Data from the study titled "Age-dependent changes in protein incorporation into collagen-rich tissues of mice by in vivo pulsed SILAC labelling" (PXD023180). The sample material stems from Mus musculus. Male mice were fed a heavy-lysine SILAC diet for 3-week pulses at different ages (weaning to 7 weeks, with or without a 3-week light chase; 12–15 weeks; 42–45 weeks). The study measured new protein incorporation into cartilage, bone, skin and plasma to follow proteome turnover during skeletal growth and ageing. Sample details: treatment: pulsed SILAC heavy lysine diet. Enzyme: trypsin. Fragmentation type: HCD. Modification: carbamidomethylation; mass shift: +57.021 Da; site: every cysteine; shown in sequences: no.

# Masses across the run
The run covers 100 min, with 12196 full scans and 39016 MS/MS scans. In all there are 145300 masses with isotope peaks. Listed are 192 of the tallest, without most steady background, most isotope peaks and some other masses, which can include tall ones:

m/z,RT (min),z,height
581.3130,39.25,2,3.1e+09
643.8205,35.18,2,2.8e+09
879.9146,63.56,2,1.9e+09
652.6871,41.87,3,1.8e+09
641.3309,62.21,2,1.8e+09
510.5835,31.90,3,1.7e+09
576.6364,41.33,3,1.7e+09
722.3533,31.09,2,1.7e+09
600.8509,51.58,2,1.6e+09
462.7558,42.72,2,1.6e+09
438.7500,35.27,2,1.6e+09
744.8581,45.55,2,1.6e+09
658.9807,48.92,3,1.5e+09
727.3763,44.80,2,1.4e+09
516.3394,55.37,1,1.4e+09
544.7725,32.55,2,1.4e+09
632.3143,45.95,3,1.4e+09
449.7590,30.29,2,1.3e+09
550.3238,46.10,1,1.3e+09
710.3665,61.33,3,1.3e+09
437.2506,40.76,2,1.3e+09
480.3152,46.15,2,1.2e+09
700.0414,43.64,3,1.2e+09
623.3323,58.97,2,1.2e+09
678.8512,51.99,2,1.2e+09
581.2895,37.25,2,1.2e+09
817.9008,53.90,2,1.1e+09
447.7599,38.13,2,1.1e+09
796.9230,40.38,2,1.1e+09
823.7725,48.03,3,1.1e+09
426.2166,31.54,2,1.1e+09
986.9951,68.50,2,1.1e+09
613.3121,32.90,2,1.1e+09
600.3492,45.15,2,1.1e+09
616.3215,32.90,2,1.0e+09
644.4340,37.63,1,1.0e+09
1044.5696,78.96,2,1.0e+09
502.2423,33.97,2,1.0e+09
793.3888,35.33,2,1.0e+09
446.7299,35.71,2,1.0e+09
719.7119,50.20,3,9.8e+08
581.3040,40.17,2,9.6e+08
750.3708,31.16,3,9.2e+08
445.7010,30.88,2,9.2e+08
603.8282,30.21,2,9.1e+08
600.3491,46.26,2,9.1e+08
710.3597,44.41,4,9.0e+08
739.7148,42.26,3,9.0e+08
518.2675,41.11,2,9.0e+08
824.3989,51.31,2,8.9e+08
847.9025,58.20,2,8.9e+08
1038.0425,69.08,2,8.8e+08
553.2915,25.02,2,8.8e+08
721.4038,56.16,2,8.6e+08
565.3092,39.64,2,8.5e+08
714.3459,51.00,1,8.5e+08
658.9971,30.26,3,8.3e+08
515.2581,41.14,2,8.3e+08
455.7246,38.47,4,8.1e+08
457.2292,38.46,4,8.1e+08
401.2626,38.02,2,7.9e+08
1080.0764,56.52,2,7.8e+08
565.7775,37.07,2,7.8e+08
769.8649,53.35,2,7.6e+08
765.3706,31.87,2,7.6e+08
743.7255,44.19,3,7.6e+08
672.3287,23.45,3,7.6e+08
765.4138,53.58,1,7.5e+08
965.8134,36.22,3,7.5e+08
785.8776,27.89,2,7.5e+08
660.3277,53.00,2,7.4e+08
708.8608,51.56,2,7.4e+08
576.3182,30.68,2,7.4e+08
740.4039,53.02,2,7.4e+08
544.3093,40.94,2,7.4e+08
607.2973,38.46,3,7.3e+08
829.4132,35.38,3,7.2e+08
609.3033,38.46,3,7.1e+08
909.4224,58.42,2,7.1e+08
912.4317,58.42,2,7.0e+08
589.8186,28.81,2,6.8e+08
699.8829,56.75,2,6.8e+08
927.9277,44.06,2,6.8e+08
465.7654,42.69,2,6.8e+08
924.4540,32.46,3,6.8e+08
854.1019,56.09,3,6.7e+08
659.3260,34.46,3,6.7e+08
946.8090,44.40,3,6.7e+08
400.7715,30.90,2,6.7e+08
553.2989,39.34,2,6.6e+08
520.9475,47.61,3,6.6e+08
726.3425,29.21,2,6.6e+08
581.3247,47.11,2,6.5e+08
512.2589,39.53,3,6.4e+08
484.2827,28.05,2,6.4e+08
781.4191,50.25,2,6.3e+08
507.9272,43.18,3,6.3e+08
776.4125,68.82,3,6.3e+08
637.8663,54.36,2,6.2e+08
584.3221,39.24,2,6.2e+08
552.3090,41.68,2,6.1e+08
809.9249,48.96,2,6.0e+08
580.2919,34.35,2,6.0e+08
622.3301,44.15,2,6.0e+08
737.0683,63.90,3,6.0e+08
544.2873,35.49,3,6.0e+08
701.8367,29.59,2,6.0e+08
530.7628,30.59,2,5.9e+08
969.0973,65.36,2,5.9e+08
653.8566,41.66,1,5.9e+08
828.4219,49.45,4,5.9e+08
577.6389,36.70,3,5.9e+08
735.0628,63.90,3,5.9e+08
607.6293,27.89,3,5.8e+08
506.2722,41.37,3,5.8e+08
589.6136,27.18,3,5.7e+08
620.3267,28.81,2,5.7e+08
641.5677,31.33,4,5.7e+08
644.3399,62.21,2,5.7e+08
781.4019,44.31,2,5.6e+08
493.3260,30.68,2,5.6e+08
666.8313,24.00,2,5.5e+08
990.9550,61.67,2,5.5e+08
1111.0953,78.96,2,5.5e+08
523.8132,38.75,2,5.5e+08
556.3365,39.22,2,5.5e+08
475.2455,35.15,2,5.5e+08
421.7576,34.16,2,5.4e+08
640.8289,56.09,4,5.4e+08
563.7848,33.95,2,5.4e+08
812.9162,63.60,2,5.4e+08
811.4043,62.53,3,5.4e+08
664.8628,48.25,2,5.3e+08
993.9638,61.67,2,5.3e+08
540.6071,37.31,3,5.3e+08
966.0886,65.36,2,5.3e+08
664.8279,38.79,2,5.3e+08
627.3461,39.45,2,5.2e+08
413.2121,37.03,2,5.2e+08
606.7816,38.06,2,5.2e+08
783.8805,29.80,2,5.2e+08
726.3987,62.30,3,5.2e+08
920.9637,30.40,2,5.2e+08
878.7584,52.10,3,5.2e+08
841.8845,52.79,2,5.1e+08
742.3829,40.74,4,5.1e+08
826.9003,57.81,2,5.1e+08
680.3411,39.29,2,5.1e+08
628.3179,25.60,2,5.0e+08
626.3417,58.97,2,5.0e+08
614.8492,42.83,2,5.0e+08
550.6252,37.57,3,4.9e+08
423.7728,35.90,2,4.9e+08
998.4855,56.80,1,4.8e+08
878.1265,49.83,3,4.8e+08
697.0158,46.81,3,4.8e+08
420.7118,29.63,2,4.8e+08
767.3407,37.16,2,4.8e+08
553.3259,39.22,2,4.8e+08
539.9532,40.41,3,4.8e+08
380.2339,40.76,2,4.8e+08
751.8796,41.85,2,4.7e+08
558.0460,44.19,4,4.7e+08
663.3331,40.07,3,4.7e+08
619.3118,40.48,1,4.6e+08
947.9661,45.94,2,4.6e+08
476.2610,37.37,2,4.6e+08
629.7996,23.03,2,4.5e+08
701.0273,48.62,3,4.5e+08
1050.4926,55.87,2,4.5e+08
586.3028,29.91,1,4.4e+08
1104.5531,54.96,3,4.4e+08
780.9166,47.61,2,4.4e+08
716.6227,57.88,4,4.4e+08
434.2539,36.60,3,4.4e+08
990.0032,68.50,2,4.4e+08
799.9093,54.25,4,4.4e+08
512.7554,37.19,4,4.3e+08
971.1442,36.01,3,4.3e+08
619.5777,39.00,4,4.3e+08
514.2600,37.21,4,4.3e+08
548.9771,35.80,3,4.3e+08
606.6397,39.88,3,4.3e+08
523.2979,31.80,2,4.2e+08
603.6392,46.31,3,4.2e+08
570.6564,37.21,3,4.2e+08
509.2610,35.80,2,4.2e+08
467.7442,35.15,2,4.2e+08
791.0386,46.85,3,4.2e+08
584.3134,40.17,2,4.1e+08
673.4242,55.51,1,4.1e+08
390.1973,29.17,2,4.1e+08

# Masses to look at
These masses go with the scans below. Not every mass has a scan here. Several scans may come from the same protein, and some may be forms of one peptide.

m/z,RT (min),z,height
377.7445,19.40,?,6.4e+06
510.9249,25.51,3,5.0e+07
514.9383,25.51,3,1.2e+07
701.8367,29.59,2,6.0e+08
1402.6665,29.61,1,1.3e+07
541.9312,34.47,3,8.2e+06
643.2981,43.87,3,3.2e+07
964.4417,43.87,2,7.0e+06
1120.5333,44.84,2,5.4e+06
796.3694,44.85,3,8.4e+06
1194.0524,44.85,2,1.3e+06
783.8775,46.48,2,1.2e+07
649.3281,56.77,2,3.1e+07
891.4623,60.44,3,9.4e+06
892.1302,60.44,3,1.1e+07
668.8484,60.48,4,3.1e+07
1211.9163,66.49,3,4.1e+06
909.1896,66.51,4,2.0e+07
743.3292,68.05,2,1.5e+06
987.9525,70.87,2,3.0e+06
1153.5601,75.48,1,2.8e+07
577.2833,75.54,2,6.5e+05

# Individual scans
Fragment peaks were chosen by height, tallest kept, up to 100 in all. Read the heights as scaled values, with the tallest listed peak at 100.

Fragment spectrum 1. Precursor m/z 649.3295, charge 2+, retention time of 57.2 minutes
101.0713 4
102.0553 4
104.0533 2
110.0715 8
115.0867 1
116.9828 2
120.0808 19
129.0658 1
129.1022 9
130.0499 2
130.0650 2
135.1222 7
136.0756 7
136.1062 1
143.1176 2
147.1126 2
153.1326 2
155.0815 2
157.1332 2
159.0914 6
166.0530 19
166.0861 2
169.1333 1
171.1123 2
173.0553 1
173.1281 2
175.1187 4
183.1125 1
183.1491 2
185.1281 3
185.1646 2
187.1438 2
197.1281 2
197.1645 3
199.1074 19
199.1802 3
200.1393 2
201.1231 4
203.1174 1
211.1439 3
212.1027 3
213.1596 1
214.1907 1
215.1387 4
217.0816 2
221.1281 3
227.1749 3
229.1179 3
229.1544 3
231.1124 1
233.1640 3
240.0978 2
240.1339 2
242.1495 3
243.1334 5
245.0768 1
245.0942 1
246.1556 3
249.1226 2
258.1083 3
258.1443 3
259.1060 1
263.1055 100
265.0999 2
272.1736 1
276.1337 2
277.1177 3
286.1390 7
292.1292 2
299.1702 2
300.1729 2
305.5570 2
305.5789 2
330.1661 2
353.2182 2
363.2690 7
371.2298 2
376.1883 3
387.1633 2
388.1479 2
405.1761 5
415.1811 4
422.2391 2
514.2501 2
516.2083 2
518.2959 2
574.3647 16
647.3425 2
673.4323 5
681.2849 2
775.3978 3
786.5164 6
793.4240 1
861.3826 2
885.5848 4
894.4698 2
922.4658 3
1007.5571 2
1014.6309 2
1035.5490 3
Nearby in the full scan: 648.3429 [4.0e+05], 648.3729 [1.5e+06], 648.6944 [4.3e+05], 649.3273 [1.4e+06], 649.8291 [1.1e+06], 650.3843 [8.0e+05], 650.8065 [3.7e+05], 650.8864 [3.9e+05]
Plausible peptides: {"KIEFEQFLPM(+15.99)": "95%"}
Protein: Myosin light chain 1/3, skeletal muscle isoform (Myl1, P05977)
Fragment assignments:
101.0713: immonium Q
102.0553: immonium E
104.0533: immonium M
120.0808: immonium F
166.0530: y1
199.1074: y2-CH4SO
214.1907: a2
245.0942: y2-H2O
263.1055: y2
353.2182: b3-H2O
371.2298: b3
376.1883: y3
387.1633: internal FEQ-H2O
405.1761: internal FEQ
518.2959: b4
647.3425: b5
775.3978: b6
894.4698: a7
922.4658: b7
1007.5571: a8
1035.5490: b8

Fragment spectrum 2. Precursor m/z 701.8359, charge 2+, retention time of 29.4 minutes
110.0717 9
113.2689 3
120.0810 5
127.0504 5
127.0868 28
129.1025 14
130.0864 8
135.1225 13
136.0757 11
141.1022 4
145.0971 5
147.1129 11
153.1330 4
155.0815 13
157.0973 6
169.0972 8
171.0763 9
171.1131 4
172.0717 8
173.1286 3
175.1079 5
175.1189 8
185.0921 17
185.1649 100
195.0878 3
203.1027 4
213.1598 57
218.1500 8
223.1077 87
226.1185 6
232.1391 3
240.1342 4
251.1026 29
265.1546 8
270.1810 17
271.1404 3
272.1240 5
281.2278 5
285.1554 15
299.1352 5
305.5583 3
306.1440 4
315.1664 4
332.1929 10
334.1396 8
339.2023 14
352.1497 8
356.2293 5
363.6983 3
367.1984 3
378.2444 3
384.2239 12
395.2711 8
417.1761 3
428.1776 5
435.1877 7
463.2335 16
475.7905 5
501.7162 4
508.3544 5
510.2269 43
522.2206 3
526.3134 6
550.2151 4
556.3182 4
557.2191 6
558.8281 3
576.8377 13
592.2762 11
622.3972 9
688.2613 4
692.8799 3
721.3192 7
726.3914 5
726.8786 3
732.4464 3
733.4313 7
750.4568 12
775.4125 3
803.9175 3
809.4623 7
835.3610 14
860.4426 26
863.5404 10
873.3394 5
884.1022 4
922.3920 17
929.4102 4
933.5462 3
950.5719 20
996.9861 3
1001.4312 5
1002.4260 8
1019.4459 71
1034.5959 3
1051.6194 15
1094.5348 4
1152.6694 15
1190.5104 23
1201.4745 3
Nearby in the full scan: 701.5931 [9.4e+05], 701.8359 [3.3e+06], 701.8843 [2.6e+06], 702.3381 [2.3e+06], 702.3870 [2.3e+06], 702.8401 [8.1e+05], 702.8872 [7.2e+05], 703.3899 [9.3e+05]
Plausible peptides: {"VLGNPSNEEMNAK": "99%"}
Protein: Myosin light chain 1/3, skeletal muscle isoform (Myl1, P05977)
Fragment assignments:
129.1025: y1-H2O
130.0864: y1-NH3
147.1129: y1
157.0973: internal PS-CO
171.1131: internal LG
172.0717: internal GN
185.0921: internal PS
185.1649: a2
213.1598: b2
218.1500: y2
270.1810: b3
285.1554: internal LGN
299.1352: internal NPS
315.1664: y3-NH3
332.1929: y3
356.2293: a4
367.1984: b4-NH3
384.2239: b4
428.1776: internal PSNE
463.2335: y4
501.7162: y9-NH3++
510.2269: y9++
557.2191: internal PSNEE
592.2762: y5
688.2613: internal PSNEEM
721.3192: y6
835.3610: y7
922.3920: y8
1001.4312: y9-H2O
1002.4260: y9-NH3
1019.4459: y9
1190.5104: y11

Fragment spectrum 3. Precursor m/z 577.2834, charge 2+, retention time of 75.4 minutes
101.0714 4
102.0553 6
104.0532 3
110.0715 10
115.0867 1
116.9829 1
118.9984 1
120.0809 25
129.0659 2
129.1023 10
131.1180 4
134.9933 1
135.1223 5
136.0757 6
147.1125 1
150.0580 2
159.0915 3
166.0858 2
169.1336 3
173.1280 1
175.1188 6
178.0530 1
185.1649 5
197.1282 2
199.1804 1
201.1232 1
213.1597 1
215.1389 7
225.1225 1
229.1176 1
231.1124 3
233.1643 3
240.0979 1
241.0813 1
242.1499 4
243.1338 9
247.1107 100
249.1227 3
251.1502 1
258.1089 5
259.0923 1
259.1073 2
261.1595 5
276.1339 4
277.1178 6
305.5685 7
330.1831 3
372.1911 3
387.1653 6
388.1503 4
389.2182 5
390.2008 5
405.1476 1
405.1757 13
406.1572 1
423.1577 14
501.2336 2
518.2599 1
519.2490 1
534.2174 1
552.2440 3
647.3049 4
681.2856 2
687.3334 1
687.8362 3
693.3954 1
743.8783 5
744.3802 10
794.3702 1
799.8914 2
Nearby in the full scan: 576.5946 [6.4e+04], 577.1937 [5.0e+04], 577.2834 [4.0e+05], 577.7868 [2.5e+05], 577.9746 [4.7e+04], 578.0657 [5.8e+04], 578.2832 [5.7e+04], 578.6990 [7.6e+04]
Plausible peptides: {"IEFEQFLPM": "99%"}
Protein: Myosin light chain 1/3, skeletal muscle isoform (Myl1, P05977)
Fragment assignments:
101.0714: immonium Q
102.0553: immonium E
104.0532: immonium M
120.0809: immonium F
150.0580: y1
215.1389: a2
225.1225: b2-H2O
233.1643: internal FL-CO
240.0979: internal EQ-H2O
243.1338: b2
247.1107: y2
249.1227: internal EF-CO
258.1089: internal EQ
259.1073: internal EF-H2O
261.1595: internal FL
276.1339: internal QF
277.1178: internal EF
372.1911: b3-H2O
387.1653: internal FEQ-H2O
388.1503: internal EFE-H2O
389.2182: internal QFL
390.2008: b3
405.1757: internal FEQ
406.1572: internal EFE
501.2336: b4-H2O
518.2599: internal EQFL
519.2490: b4
534.2174: internal EFEQ
552.2440: internal FEQF
647.3049: b5
794.3702: b6

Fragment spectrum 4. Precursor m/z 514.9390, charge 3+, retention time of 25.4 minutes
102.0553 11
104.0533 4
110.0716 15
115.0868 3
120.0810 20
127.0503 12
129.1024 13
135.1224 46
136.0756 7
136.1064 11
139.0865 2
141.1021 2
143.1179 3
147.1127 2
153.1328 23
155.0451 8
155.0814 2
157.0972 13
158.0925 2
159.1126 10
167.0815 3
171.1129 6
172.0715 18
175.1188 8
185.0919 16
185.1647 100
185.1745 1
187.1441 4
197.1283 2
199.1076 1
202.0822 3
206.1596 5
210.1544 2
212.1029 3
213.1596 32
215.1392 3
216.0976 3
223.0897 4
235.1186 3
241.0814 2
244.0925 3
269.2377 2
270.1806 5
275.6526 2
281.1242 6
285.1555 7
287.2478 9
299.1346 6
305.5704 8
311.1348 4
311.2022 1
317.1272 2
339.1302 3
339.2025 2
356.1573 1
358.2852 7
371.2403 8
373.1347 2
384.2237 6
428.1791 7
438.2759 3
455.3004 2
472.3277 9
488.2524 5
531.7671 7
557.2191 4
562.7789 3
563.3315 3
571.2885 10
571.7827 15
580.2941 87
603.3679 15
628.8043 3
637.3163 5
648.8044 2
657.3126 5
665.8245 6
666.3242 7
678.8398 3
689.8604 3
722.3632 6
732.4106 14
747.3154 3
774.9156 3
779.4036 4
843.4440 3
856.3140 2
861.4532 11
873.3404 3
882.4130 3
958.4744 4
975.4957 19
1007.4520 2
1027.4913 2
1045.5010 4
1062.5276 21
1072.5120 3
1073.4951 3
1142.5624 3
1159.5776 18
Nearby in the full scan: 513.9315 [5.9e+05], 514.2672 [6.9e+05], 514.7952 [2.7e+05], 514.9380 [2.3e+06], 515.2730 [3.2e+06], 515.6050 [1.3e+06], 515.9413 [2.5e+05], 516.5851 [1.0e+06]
Against scan 2, this peptide measures about 140.14 Da heavier. Recurring here: scan 2's b2, b3 and b4. Moved by the same mass: scan 2's y1 to 287.2478 (y2 here), y2 to 358.2852 (y3 here), y3 to 472.3277 (y4 here), y4 to 603.3679 (y5 here), y5 to 732.4106 (y6 here).
Plausible peptides: {"VLGNPSNEEMNAK(+6.02)K(+6.02)": "99%"}
Protein: Myosin light chain 1/3, skeletal muscle isoform (Myl1, P05977)
Fragment assignments:
102.0553: immonium E
104.0533: immonium M
135.1224: y1-H2O
136.1064: y1-NH3
143.1179: internal LG-CO
153.1328: y1
157.0972: internal PS-CO
167.0815: internal PS-H2O
171.1129: internal LG
172.0715: internal GN
185.0919: internal PS
185.1647: a2
202.0822: internal SN
206.1596: internal AK(+6.02)
212.1029: internal NP
213.1596: b2
216.0976: internal NE-CO
244.0925: internal NE
269.2377: y2-H2O
270.1806: b3
281.1242: internal NPS-H2O
285.1555: internal LGN
287.2478: y2
299.1346: internal NPS
317.1272: internal MNA
356.1573: internal GNPS
358.2852: y3
373.1347: internal NEE
384.2237: b4
428.1791: internal PSNE
455.3004: y4-NH3
472.3277: y4
488.2524: y8++
531.7671: y9++
557.2191: internal PSNEE
571.2885: y10-H2O++
571.7827: y10-NH3++
580.2941: y10++
603.3679: y5
628.8043: y11-NH3++
637.3163: y11++
657.3126: y12-NH3++
665.8245: y12++
666.3242: y12++ M+1
722.3632: y13++
732.4106: y6
843.4440: y7-H2O
861.4532: y7
958.4744: y8-NH3
975.4957: y8
1045.5010: y9-NH3
1062.5276: y9
1142.5624: y10-NH3
1159.5776: y10

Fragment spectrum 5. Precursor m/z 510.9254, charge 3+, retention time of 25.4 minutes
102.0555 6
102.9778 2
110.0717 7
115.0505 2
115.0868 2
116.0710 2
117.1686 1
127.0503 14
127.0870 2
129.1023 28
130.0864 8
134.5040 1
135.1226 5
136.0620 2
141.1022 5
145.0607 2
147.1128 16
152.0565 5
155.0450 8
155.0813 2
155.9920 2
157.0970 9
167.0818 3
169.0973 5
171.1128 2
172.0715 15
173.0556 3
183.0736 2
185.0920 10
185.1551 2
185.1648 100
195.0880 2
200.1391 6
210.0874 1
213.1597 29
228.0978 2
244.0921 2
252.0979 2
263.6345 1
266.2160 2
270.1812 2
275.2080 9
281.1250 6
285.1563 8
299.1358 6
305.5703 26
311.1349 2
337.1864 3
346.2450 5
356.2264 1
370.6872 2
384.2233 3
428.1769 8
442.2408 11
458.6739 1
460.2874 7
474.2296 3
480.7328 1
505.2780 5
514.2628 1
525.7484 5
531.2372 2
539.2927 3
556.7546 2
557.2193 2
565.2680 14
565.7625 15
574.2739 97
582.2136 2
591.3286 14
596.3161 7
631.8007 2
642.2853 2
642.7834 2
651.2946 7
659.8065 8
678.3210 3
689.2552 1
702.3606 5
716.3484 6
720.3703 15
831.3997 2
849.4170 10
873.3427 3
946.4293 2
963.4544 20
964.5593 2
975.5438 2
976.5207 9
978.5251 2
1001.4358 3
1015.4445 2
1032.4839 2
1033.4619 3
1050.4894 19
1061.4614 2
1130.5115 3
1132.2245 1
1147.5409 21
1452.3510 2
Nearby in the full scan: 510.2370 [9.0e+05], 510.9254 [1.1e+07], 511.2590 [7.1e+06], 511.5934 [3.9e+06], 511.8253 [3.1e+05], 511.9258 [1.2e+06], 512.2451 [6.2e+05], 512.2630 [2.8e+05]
Compared with scan 4, this peptide measures about 12.04 Da lighter. Shared peaks include scan 4's b2, b3 and b4. Shifted by that mass: scan 4's y2 to 275.2080, y3 to 346.2450, y4 to 460.2874, y5 to 591.3286, y6 to 720.3703.
Plausible peptides: {"VLGNPSNEEMNAKK": "99%"}
Protein: Myosin light chain 1/3, skeletal muscle isoform (Myl1, P05977)
Fragment assignments:
102.0555: immonium E
129.1023: y1-H2O
130.0864: y1-NH3
147.1128: y1
157.0970: internal PS-CO
167.0818: internal PS-H2O
171.1128: internal LG
172.0715: internal GN
185.0920: internal PS
185.1648: a2
200.1391: internal AK
213.1597: b2
244.0921: internal NE
270.1812: b3
275.2080: y2
281.1250: internal NPS-H2O
285.1563: internal LGN
299.1358: internal NPS
346.2450: y3
356.2264: a4
384.2233: b4
428.1769: internal PSNE
460.2874: y4
525.7484: y9++
557.2193: internal PSNEE
565.2680: y10-H2O++
565.7625: y10-NH3++
574.2739: y10++
591.3286: y5
651.2946: y12-NH3++
659.8065: y12++
702.3606: y6-H2O
716.3484: y13++
720.3703: y6
831.3997: y7-H2O
849.4170: y7
946.4293: y8-NH3
963.4544: y8
1032.4839: y9-H2O
1033.4619: y9-NH3
1050.4894: y9
1130.5115: y10-NH3
1147.5409: y10

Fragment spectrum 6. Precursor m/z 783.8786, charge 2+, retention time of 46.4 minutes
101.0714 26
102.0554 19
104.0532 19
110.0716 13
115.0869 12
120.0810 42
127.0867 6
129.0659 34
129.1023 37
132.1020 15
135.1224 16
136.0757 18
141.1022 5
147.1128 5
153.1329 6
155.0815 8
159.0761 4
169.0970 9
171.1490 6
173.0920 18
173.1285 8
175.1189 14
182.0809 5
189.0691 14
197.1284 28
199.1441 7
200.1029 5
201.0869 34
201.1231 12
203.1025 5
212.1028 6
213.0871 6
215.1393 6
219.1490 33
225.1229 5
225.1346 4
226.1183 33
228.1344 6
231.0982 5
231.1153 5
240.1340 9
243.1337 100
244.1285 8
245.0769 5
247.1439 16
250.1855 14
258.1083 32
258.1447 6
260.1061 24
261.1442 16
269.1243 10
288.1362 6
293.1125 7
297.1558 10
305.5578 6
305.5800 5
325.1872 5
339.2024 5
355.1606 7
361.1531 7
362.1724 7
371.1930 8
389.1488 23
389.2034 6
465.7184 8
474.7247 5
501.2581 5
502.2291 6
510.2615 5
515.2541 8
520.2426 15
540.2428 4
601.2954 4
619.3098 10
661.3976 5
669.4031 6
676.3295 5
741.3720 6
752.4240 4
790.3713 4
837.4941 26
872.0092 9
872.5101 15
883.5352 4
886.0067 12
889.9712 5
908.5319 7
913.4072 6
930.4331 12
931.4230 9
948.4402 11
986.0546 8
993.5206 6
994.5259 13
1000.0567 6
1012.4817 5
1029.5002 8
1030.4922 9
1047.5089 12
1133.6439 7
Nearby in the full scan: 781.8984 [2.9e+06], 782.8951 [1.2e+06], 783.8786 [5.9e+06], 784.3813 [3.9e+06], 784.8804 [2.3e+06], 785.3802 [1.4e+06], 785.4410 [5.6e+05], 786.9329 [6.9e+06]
Plausible peptides: {"VFDKEGNGTVMGAEL": "50%", "VFDKEGNGTVMGAEI": "50%"}
These differ only by I and L, which have the same mass.
Protein: Myosin light chain 1/3, skeletal muscle isoform (Myl1, P05977) (or a close relative)
Fragment assignments (best match):
102.0554: immonium E
104.0532: immonium M
120.0810: immonium F
132.1020: y1
219.1490: a2
240.1340: internal GTV-H2O
243.1337: y2-H2O
247.1439: b2
258.1083: internal GAE
258.1447: internal GTV
260.1061: internal MGA
261.1442: y2
288.1362: internal VMG
362.1724: b3
371.1930: y4-H2O
389.1488: internal MGAE
389.2034: y4
465.7184: b9-H2O++
474.7247: b9++
502.2291: y5-H2O
515.2541: b10-H2O++
520.2426: y5
601.2954: b5-H2O
619.3098: b5
676.3295: b6
790.3713: b7
930.4331: b9-H2O
931.4230: b9-NH3
948.4402: b9
1029.5002: b10-H2O
1030.4922: b10-NH3
1047.5089: b10

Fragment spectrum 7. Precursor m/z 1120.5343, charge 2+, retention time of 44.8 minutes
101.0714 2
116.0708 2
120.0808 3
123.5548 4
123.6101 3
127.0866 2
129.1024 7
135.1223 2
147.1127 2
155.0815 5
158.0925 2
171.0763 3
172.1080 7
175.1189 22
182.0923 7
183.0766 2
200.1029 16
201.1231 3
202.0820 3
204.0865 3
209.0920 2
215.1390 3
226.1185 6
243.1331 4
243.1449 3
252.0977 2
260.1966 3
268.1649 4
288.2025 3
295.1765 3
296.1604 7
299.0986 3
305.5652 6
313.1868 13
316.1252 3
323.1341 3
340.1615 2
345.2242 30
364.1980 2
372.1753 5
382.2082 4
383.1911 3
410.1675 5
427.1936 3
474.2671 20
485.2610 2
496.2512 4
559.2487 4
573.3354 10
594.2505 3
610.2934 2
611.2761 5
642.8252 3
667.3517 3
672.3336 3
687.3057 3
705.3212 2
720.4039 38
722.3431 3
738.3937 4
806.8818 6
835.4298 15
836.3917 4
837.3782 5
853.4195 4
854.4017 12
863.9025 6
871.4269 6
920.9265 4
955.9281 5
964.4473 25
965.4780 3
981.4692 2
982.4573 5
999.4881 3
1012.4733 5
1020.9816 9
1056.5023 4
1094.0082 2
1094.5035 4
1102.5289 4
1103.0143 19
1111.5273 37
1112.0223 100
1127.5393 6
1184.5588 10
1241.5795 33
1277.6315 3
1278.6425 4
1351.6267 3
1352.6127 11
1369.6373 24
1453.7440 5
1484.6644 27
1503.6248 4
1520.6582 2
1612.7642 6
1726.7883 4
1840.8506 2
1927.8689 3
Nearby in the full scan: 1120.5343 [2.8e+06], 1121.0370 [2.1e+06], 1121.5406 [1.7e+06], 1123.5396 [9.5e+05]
Plausible peptides: {"QAISNNKDQGGYEDFVEGLR": "99%"}
Protein: Myosin light chain 1/3, skeletal muscle isoform (Myl1, P05977)
Fragment assignments:
101.0714: a1
120.0808: immonium F
158.0925: y1-NH3
172.1080: a2
175.1189: y1
182.0923: b2-H2O
183.0766: b2-NH3
200.1029: b2
201.1231: internal IS
202.0820: internal SN
243.1449: internal NK
288.2025: y2
295.1765: b3-H2O
296.1604: b3-NH3
313.1868: b3
316.1252: internal SNN
345.2242: y3
382.2082: b4-H2O
383.1911: b4-NH3
474.2671: y4
496.2512: b5-H2O
573.3354: y5
610.2934: b6-H2O
611.2761: b6-NH3
720.4039: y6
738.3937: b7-H2O
806.8818: y14++
835.4298: y7
853.4195: b8-H2O
854.4017: b8-NH3
863.9025: y15++
871.4269: b8
920.9265: y16++
955.9281: y17-NH3++
964.4473: y17++
981.4692: b9-H2O
982.4573: b9-NH3
999.4881: b9
1012.4733: y18-NH3++
1020.9816: y18++
1056.5023: b10
1111.5273: precursor-H2O++
1112.0223: precursor-NH3++
1127.5393: y9
1184.5588: y10
1241.5795: y11
1351.6267: y12-H2O
1352.6127: y12-NH3
1369.6373: y12
1484.6644: y13
1503.6248: b14-NH3
1520.6582: b14
1612.7642: y14
1726.7883: y15
1840.8506: y16
1927.8689: y17

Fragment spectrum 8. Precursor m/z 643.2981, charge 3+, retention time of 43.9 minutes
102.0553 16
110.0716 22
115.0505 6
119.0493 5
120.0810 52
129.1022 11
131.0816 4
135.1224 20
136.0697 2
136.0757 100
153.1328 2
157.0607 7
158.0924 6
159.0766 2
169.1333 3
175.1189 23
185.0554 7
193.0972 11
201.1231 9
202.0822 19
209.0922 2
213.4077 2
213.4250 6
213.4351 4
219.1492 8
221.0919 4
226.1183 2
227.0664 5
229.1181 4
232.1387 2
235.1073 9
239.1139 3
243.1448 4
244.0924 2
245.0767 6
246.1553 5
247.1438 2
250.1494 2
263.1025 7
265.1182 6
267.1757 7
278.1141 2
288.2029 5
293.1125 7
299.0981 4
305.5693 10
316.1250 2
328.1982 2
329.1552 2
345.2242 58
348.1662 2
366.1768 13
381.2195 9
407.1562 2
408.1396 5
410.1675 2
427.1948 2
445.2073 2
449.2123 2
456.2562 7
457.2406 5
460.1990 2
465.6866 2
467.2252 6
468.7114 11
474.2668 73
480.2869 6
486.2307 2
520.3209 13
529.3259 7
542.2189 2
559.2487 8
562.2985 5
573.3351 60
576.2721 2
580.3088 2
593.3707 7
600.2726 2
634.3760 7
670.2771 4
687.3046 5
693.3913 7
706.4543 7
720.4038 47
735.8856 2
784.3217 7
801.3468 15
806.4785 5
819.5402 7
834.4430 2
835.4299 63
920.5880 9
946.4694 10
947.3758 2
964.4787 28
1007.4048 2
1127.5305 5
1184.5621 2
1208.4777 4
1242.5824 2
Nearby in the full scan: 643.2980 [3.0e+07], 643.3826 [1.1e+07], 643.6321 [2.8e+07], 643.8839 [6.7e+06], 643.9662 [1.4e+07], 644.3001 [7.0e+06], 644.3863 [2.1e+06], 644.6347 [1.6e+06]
Compared with scan 7, this peptide measures about 312.18 Da lighter. The peaks in common include scan 7's y2, y3, y4, y5, y6, y7, y9 and y10. Shifted by that mass: that scan's b8 to 559.2487 (b5 here), b9 to 687.3046 (b6 here), b14 to 1208.4777 (b11 here).
Plausible peptides: {"SNNKDQGGYEDFVEGLR": "99%"}
Protein: Myosin light chain 1/3, skeletal muscle isoform (Myl1, P05977)
Fragment assignments:
102.0553: immonium E
115.0505: internal GG
120.0810: immonium F
136.0757: immonium Y
158.0924: y1-NH3
175.1189: y1
185.0554: b2-NH3
193.0972: internal GY-CO
201.1231: internal VE-CO
202.0822: b2
219.1492: internal FV-CO
221.0919: internal GY
227.0664: internal ED-H2O
229.1181: internal VE
235.1073: internal DF-CO
243.1448: internal NK
244.0924: internal DQ
245.0767: internal ED
247.1438: internal FV
263.1025: internal DF
265.1182: internal YE-CO
278.1141: internal GGY
288.2029: y2
293.1125: internal YE
299.0981: b3-NH3
316.1250: b3
328.1982: y3-NH3
345.2242: y3
407.1562: internal GGYE
408.1396: internal YED
427.1948: b4-NH3
456.2562: y4-H2O
457.2406: y4-NH3
474.2668: y4
486.2307: internal NKDQ
542.2189: b5-NH3
559.2487: b5
573.3351: y5
576.2721: y15+++
670.2771: b6-NH3
687.3046: b6
720.4038: y6
784.3217: b8-NH3
801.3468: b8
835.4299: y7
946.4694: y8-H2O
947.3758: b9-NH3
964.4787: y8
1127.5305: y9
1184.5621: y10
1208.4777: b11

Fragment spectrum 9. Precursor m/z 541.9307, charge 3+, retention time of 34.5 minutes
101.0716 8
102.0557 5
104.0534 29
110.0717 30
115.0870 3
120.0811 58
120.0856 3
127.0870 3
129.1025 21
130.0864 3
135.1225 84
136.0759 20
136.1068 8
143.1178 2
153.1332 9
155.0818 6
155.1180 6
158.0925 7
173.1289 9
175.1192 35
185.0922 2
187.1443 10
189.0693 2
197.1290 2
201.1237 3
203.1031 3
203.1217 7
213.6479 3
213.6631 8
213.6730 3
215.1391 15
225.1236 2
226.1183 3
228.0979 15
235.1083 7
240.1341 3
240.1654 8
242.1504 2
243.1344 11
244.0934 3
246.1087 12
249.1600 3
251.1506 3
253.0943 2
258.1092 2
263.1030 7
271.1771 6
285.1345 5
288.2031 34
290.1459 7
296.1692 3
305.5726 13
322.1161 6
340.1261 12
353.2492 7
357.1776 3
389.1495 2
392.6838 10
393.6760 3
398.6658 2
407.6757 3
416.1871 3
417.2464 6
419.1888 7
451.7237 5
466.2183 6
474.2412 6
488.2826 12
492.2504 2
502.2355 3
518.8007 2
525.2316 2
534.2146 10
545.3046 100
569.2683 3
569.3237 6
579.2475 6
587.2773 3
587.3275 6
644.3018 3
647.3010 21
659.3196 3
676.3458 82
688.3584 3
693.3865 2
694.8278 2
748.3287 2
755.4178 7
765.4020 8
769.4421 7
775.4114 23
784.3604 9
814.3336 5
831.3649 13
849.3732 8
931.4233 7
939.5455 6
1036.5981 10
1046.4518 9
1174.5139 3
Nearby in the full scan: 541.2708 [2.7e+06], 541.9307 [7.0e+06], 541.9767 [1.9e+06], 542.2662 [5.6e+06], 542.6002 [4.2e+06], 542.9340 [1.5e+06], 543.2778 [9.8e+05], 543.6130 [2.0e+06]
Plausible peptides: {"FDKEGNGTVMGAELR": "50%", "FDKEGNGTVMGAEIR": "50%"}
These differ only by I and L, which have the same mass.
Protein: Myosin light chain 1/3, skeletal muscle isoform (Myl1, P05977) (or a close relative)
Fragment assignments (best match):
102.0557: immonium E
104.0534: immonium M
120.0811: immonium F
158.0925: y1-NH3
173.1289: internal TV-CO
175.1192: y1
189.0693: internal MG
201.1237: internal TV
215.1391: internal EL-CO
225.1236: internal EL-H2O
235.1083: a2
243.1344: internal EL
258.1092: internal GAE
263.1030: b2
271.1771: y2-NH3
288.2031: y2
389.1495: internal MGAE
416.1871: b8-H2O++
417.2464: y3
488.2826: y4
502.2355: b4-H2O
545.3046: y5
659.3196: y6-NH3
676.3458: y6
748.3287: b7
775.4114: y7
831.3649: b8-H2O
849.3732: b8
931.4233: b9-NH3

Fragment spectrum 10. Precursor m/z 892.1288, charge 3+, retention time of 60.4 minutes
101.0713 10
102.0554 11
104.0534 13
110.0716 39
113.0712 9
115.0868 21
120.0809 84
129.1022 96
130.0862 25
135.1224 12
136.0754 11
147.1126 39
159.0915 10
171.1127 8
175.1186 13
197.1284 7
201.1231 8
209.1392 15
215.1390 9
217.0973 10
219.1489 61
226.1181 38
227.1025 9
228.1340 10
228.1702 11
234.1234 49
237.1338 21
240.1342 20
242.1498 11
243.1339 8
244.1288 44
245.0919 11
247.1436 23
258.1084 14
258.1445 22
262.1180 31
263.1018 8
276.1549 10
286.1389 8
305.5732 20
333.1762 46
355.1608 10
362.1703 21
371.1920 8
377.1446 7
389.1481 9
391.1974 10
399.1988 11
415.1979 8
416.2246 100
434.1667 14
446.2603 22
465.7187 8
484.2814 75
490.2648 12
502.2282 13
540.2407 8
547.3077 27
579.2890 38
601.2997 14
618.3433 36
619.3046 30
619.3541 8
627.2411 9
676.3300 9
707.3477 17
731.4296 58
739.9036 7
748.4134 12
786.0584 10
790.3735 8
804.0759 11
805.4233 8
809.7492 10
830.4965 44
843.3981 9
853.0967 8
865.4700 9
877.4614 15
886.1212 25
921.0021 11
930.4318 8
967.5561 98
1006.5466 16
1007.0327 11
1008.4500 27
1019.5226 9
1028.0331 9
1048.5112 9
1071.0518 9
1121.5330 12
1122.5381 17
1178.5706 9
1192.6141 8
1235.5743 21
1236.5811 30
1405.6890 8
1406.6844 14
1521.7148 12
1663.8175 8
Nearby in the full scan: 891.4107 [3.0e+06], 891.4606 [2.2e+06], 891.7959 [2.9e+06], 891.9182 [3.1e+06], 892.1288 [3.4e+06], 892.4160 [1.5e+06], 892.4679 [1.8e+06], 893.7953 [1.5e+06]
Plausible peptides: {"VFDKEGNGTVMGAELRHVLATLGEK picked at isotope +3": "65%", "VFDKEGN(+0.98)GTVMGAELRHVLATLGEK picked at isotope +2": "20%"}
Deamidation and a 13C precursor both add about 1 Da.
Protein: Myosin light chain 1/3, skeletal muscle isoform (Myl1, P05977)
Fragment assignments (best match):
102.0554: immonium E
104.0534: immonium M
110.0716: immonium H
120.0809: immonium F
129.1022: y1-H2O
130.0862: y1-NH3
147.1126: y1
171.1127: internal LG
197.1284: internal TL-H2O
201.1231: internal TV
209.1392: internal HV-CO
215.1390: internal TL
219.1489: a2
237.1338: internal HV
243.1339: internal EL
244.1288: internal DK
247.1436: b2
258.1084: internal GAE
258.1445: y2-H2O
263.1018: internal FD
276.1549: y2
333.1762: y3
362.1703: b3
371.1920: internal GAEL
389.1481: internal MGAE
391.1974: internal FDK
415.1979: b8-H2O++
446.2603: y4
465.7187: b9-H2O++
484.2814: y9++
490.2648: b4
547.3077: y5
601.2997: b5-H2O
618.3433: y6
619.3046: b5
676.3300: b6
731.4296: y7
790.3735: b7
830.4965: y8
930.4318: b9-H2O
967.5561: y9
1235.5743: b12
1236.5811: b12 M+1

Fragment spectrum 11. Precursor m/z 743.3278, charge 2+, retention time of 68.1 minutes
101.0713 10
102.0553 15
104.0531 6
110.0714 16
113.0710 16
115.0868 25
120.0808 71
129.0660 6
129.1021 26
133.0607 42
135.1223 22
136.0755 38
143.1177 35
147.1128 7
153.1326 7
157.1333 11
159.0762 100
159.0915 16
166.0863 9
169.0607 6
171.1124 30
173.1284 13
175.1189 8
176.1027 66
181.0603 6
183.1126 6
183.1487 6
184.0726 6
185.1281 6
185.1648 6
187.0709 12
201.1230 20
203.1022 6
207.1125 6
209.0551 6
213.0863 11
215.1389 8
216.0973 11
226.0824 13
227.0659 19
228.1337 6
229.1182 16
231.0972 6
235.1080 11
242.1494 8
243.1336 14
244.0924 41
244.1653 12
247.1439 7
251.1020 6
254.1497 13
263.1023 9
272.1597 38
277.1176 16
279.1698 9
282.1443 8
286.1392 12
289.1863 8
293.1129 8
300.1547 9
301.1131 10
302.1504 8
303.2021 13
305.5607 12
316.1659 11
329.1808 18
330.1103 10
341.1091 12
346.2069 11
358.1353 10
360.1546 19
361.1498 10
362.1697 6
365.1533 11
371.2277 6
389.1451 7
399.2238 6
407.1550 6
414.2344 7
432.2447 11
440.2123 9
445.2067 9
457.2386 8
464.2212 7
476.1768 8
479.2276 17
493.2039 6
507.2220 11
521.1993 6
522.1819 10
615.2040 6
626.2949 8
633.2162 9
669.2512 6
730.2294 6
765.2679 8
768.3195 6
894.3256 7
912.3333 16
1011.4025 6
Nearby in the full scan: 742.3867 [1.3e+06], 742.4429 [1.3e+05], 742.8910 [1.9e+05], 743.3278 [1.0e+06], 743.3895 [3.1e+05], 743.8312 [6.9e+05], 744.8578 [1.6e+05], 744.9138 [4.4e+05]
Plausible peptides: {"DQGGYEDFVEGLR(+0.98)": "90%"}
Protein: Myosin light chain 1/3, skeletal muscle isoform (Myl1, P05977)
Fragment assignments:
101.0713: immonium Q
102.0553: immonium E
120.0808: immonium F
136.0755: immonium Y
159.0762: y1-NH3
176.1027: y1
216.0973: a2
226.0824: b2-H2O
227.0659: b2-NH3
244.0924: b2
272.1597: y2-NH3
282.1443: internal EGL-H2O
286.1392: internal VEG
289.1863: y2
300.1547: internal EGL
301.1131: b3
329.1808: y3-NH3
341.1091: b4-NH3
346.2069: y3
358.1353: b4
362.1697: internal DFV
399.2238: internal VEGL
407.1550: internal GGYE
457.2386: y4-H2O
493.2039: a5
521.1993: b5
633.2162: b6-NH3
765.2679: b7
894.3256: b8-H2O
912.3333: b8
1011.4025: b9

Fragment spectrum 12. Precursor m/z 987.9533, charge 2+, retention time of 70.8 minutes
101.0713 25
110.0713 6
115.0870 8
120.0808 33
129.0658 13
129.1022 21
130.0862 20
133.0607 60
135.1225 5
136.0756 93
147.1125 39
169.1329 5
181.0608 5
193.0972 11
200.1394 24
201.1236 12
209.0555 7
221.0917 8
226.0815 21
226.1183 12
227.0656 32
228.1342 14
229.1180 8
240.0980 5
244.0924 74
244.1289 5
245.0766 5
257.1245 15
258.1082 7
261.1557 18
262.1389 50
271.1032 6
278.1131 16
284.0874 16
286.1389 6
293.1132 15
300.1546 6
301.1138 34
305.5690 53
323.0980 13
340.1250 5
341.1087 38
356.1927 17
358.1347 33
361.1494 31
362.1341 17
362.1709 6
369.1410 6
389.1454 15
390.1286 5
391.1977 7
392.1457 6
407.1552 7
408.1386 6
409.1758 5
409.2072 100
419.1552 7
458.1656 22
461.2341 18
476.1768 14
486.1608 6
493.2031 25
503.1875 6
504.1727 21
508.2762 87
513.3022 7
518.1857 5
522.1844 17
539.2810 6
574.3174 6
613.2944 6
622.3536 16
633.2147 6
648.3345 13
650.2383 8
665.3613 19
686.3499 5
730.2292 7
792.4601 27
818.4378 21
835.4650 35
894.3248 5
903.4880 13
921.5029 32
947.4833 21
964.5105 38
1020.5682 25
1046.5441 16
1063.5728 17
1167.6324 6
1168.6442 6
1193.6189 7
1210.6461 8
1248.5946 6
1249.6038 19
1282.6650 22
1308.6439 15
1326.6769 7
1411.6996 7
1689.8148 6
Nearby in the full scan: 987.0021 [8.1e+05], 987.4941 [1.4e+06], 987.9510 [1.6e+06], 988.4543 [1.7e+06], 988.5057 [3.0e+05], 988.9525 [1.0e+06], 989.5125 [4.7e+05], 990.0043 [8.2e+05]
Relative to scan 11, this peptide measures about 489.25 Da heavier. Shared peaks include scan 11's b2, b3 and b4. Shifted by that mass: scan 11's y1 to 665.3613 (y5 here), y3 to 835.4650 (y7 here).
Plausible peptides: {"DQGGYEDFVEGLR(+0.98)VFDK": "85%"}
Protein: Myosin light chain 1/3, skeletal muscle isoform (Myl1, P05977)
Fragment assignments:
101.0713: immonium Q
120.0808: immonium F
129.1022: y1-H2O
130.0862: y1-NH3
136.0756: immonium Y
147.1125: y1
193.0972: internal GY-CO
201.1236: internal VE-CO
221.0917: internal GY
226.0815: b2-H2O
227.0656: b2-NH3
229.1180: internal VE
244.0924: b2
244.1289: y2-H2O
245.0766: internal ED
262.1389: y2
278.1131: internal GGY
284.0874: b3-NH3
286.1389: internal VEG
293.1132: internal YE
300.1546: internal EGL
301.1138: b3
340.1250: b4-H2O
341.1087: b4-NH3
358.1347: b4
362.1709: internal DFV
390.1286: internal YED-H2O
391.1977: y3-H2O
392.1457: internal EDF
407.1552: internal GGYE
408.1386: internal YED
409.2072: y3
503.1875: b5-H2O
504.1727: b5-NH3
508.2762: y4
633.2147: b6-NH3
648.3345: y5-NH3
650.2383: b6
665.3613: y5
818.4378: y7-NH3
835.4650: y7
894.3248: b8-H2O
947.4833: y8-NH3
964.5105: y8
1046.5441: y9-NH3
1063.5728: y9
1193.6189: y10-NH3
1210.6461: y10
1308.6439: y11-NH3

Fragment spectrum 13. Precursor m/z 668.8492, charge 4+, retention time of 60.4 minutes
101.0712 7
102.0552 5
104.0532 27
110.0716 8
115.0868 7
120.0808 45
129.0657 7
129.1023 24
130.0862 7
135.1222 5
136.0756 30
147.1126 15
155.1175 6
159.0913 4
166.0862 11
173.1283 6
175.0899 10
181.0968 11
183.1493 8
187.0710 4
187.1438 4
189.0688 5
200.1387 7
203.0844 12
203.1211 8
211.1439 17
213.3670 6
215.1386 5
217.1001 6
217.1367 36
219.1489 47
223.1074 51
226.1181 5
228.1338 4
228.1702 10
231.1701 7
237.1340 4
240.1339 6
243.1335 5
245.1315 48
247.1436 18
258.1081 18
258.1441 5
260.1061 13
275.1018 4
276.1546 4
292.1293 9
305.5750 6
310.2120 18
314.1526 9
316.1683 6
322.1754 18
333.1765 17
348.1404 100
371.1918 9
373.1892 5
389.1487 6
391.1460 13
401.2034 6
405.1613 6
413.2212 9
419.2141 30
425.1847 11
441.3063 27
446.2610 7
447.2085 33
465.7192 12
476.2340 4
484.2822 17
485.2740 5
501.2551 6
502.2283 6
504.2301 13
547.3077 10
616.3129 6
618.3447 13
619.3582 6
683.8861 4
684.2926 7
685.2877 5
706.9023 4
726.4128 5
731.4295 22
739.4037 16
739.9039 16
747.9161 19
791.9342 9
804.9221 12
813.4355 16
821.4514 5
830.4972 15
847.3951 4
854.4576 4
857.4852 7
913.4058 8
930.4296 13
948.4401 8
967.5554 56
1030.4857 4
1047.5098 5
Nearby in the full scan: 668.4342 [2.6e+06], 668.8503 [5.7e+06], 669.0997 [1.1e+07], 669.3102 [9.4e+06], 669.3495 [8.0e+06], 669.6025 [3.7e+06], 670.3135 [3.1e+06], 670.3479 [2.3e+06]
Plausible peptides: {"VFDKEGNGTVMGAELR(+0.98)HVLATLGEK": "90%"}
Protein: Myosin light chain 1/3, skeletal muscle isoform (Myl1, P05977)
Fragment assignments:
102.0552: immonium E
104.0532: immonium M
110.0716: immonium H
120.0808: immonium F
129.1023: y1-H2O
130.0862: y1-NH3
147.1126: y1
219.1489: a2
247.1436: b2
258.1081: internal GAE
258.1441: y2-H2O
260.1061: internal MGA
276.1546: y2
333.1765: y3
371.1918: internal GAEL
389.1487: internal MGAE
401.2034: internal TLGE
446.2610: y4
465.7192: b9-H2O++
484.2822: y9++
547.3077: y5
618.3447: y6
683.8861: y12++
731.4295: y7
739.4037: y14-NH3++
739.9039: y14-NH3++ M+1
747.9161: y14++
804.9221: y15-NH3++
813.4355: y15++
830.4972: y8
847.3951: b8
854.4576: y16-NH3++
930.4296: b9-H2O
948.4401: b9
967.5554: y9
1030.4857: b10-NH3
1047.5098: b10

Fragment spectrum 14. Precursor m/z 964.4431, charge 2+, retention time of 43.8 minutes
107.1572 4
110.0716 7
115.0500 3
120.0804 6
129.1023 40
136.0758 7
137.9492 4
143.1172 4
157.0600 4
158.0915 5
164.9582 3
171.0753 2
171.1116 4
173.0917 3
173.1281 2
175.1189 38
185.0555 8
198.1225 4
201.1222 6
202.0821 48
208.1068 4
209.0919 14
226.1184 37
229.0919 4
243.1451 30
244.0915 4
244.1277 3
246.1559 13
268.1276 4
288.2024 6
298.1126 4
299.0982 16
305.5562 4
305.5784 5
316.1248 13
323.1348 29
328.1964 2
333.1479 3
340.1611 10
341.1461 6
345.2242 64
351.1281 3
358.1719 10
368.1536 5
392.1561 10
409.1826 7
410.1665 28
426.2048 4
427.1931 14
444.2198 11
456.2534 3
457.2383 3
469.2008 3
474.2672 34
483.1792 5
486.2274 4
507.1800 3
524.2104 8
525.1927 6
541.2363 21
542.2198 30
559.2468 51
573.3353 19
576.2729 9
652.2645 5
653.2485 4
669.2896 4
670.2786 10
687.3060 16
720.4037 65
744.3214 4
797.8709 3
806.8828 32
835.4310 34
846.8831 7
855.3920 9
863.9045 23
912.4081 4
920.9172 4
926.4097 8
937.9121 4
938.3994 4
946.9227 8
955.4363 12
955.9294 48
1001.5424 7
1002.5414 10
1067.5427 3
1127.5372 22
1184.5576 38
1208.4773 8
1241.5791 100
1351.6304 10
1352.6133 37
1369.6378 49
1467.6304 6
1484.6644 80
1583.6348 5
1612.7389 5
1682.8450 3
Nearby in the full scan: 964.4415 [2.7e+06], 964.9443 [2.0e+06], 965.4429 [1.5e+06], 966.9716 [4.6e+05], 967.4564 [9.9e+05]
Same neutral mass as scan 8, in a different charge state and at about the same time. Recurring here: that scan's y2, y3, y4, y5, y6, y7, y9 and y10.
Plausible peptides: {"SNNKDQGGYEDFVEGLR": "99%"}
Protein: Myosin light chain 1/3, skeletal muscle isoform (Myl1, P05977)
Fragment assignments:
115.0500: internal GG
120.0804: immonium F
136.0758: immonium Y
143.1172: internal GL-CO
158.0915: y1-NH3
171.1116: internal GL
175.1189: y1
185.0555: b2-NH3
202.0821: b2
229.0919: internal NN
243.1451: internal NK
244.0915: internal DQ
244.1277: internal KD
288.2024: y2
298.1126: b3-H2O
299.0982: b3-NH3
316.1248: b3
328.1964: y3-NH3
345.2242: y3
358.1719: internal NKD
426.2048: b4-H2O
427.1931: b4-NH3
444.2198: b4
456.2534: y4-H2O
457.2383: y4-NH3
474.2672: y4
486.2274: internal NKDQ
541.2363: b5-H2O
542.2198: b5-NH3
559.2468: b5
573.3353: y5
669.2896: b6-H2O
670.2786: b6-NH3
687.3060: b6
720.4037: y6
744.3214: b7
797.8709: y14-H2O++
806.8828: y14++
835.4310: y7
855.3920: y15-NH3++
863.9045: y15++
912.4081: y16-NH3++
955.4363: precursor-H2O++
955.9294: precursor-NH3++
1127.5372: y9
1184.5576: y10
1208.4773: b11
1241.5791: y11
1351.6304: y12-H2O
1352.6133: y12-NH3
1369.6378: y12
1467.6304: y13-NH3
1484.6644: y13

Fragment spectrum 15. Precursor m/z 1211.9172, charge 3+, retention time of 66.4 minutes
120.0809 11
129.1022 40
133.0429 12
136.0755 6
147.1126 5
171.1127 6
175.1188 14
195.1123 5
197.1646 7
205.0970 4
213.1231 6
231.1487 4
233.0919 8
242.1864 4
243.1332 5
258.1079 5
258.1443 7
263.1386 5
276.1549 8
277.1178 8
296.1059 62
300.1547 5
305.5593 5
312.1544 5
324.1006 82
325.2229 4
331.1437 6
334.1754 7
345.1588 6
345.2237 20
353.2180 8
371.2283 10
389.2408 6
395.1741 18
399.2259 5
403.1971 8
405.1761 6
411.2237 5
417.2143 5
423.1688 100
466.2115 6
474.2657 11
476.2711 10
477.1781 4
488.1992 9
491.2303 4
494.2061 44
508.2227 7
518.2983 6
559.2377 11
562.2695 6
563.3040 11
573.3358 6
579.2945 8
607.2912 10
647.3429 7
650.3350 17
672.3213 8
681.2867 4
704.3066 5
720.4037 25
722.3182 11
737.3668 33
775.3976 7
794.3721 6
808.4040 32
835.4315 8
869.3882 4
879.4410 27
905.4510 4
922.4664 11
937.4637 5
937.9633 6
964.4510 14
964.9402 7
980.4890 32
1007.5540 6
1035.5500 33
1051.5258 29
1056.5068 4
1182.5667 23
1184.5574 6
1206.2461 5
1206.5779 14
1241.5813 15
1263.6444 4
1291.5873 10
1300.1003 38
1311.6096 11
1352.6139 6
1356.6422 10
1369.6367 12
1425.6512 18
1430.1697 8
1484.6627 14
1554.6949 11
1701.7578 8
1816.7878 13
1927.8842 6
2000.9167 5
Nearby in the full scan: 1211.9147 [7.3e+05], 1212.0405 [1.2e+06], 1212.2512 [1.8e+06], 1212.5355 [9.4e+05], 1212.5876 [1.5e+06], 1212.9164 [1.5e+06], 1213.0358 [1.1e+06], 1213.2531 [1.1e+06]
Against scan 7, the neutral mass is about 1393.68 Da heavier. Shared peaks include that scan's y6, y7, y10, y11, y12, y13, y17 and y17++.
Plausible peptides: {"KIEFEQFLPMMQAISNNKDQGGYEDFVEGLR": "99%"}
Protein: Myosin light chain 1/3, skeletal muscle isoform (Myl1, P05977)
Fragment assignments:
120.0809: immonium F
136.0755: immonium Y
175.1188: y1
242.1864: b2
300.1547: internal EGL
331.1437: internal MQA
345.2237: y3
353.2180: b3-H2O
371.2283: b3
399.2259: internal VEGL
405.1761: internal FEQ
474.2657: y4
488.1992: internal PMMQ
518.2983: b4
559.2377: internal PMMQA
573.3358: y5
647.3429: b5
672.3213: internal PMMQAI
720.4037: y6
775.3976: b6
835.4315: y7
922.4664: b7
964.4510: y17++
1007.5540: a8
1035.5500: b8
1056.5068: y19++
1184.5574: y10
1206.2461: precursor-NH3+++
1206.5779: precursor-NH3+++ M+1
1241.5813: y11
1263.6444: b10
1291.5873: y23-NH3++
1300.1003: y23++
1352.6139: y12-NH3
1356.6422: y24++
1369.6367: y12
1430.1697: y25++
1484.6627: y13
1927.8842: y17

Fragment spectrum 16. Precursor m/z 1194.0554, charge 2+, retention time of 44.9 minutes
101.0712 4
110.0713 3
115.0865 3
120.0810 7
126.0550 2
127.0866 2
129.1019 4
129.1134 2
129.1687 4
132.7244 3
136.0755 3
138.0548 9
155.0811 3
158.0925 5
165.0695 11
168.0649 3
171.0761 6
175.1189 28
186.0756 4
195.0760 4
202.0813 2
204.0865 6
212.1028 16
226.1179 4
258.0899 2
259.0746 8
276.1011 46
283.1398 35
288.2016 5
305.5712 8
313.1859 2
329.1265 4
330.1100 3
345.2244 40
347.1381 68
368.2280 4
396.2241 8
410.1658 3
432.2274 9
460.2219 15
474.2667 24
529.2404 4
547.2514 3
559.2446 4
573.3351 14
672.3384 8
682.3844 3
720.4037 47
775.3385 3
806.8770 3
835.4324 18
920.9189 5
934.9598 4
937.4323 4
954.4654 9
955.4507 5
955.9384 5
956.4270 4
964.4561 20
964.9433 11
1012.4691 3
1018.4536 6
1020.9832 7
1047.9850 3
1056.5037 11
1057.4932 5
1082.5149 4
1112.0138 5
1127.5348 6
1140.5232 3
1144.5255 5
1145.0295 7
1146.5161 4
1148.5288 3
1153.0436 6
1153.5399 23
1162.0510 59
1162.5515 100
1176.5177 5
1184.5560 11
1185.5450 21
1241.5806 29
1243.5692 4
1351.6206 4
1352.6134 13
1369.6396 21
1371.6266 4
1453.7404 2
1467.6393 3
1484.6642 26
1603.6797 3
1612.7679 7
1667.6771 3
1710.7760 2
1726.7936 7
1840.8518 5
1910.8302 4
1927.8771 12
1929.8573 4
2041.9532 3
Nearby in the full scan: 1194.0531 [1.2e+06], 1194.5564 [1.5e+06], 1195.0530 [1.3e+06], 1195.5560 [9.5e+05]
Against scan 7, this peptide measures about 147.04 Da heavier. The two peak together, so the shorter may have broken off the longer in the ion source. Recurring here: that scan's y13, y14, y14++, y15, y16, y16++, y17 and y18++. Moved by the same mass: that scan's b2 to 347.1381 (b3 here), b3 to 460.2219 (b4 here), b8 to 1018.4536 (b9 here), b9 to 1146.5161 (b10 here).
Plausible peptides: {"M(+15.99)QAISNNKDQGGYEDFVEGLR": "99%"}
Protein: Myosin light chain 1/3, skeletal muscle isoform (Myl1, P05977)
Fragment assignments:
101.0712: immonium Q
120.0810: immonium F
129.1134: immonium R
136.0755: immonium Y
158.0925: y1-NH3
175.1189: y1
202.0813: internal SN
212.1028: b2-CH4SO
258.0899: b2-H2O
259.0746: b2-NH3
276.1011: b2
283.1398: b3-CH4SO
288.2016: y2
313.1859: internal QAI
329.1265: b3-H2O
330.1100: b3-NH3
345.2244: y3
347.1381: b3
396.2241: b4-CH4SO
432.2274: a4
460.2219: b4
474.2667: y4
529.2404: b5-H2O
547.2514: b5
573.3351: y5
720.4037: y6
775.3385: b7
806.8770: y14++
835.4324: y7
920.9189: y16++
954.4654: b9-CH4SO
955.9384: y17-NH3++
1012.4691: y18-NH3++
1018.4536: b9
1020.9832: y18++
1047.9850: y19-NH3++
1056.5037: y19++
1082.5149: b10-CH4SO
1112.0138: y20-NH3++
1127.5348: y9
1146.5161: b10
1162.0510: precursor-CH4SO++
1162.5515: precursor-CH4SO++ M+1
1184.5560: y10
1185.5450: precursor-NH3++
1241.5806: y11
1351.6206: y12-H2O
1352.6134: y12-NH3
1369.6396: y12
1467.6393: y13-NH3
1484.6642: y13
1612.7679: y14
1726.7936: y15
1840.8518: y16
1927.8771: y17

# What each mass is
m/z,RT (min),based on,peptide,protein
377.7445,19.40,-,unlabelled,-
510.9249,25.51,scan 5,VLGNPSNEEMNAKK,Myl1
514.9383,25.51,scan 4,VLGNPSNEEMNAK(+6.02)K(+6.02),Myl1
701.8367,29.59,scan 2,VLGNPSNEEMNAK,Myl1
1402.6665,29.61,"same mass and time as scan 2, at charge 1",VLGNPSNEEMNAK,Myl1
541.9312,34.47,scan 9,FDKEGNGTVMGAELR (I or L uncertain),Myl1 (or a close relative)
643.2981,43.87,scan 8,SNNKDQGGYEDFVEGLR,Myl1
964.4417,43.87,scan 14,SNNKDQGGYEDFVEGLR,Myl1
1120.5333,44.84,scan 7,QAISNNKDQGGYEDFVEGLR,Myl1
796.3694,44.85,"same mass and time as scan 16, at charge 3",M(+15.99)QAISNNKDQGGYEDFVEGLR,Myl1
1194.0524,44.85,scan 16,M(+15.99)QAISNNKDQGGYEDFVEGLR,Myl1
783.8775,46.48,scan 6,VFDKEGNGTVMGAEL (I or L uncertain),Myl1 (or a close relative)
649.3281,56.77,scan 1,KIEFEQFLPM(+15.99),Myl1
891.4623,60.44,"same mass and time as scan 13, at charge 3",VFDKEGNGTVMGAELR(+0.98)HVLATLGEK,Myl1
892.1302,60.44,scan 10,VFDKEGNGTVMGAELRHVLATLGEK picked at isotope +3 (uncertain),Myl1
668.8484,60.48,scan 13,VFDKEGNGTVMGAELR(+0.98)HVLATLGEK,Myl1
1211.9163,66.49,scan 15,KIEFEQFLPMMQAISNNKDQGGYEDFVEGLR,Myl1
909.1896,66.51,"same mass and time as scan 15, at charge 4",KIEFEQFLPMMQAISNNKDQGGYEDFVEGLR,Myl1
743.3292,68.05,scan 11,DQGGYEDFVEGLR(+0.98),Myl1
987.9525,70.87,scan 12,DQGGYEDFVEGLR(+0.98)VFDK,Myl1
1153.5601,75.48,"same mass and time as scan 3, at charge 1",IEFEQFLPM,Myl1
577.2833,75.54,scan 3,IEFEQFLPM,Myl1

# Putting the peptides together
- Scans 1, 2, 3, 4, 5, 6, 7, 8, 9, 10, 11, 12, 13, 14, 15 and 16: 13 peptides of Myosin light chain 1/3, skeletal muscle isoform (Myl1, P05977). These scans cover residues 88-156 of its 188 residues. 2 of the peptides could also come from a close relative.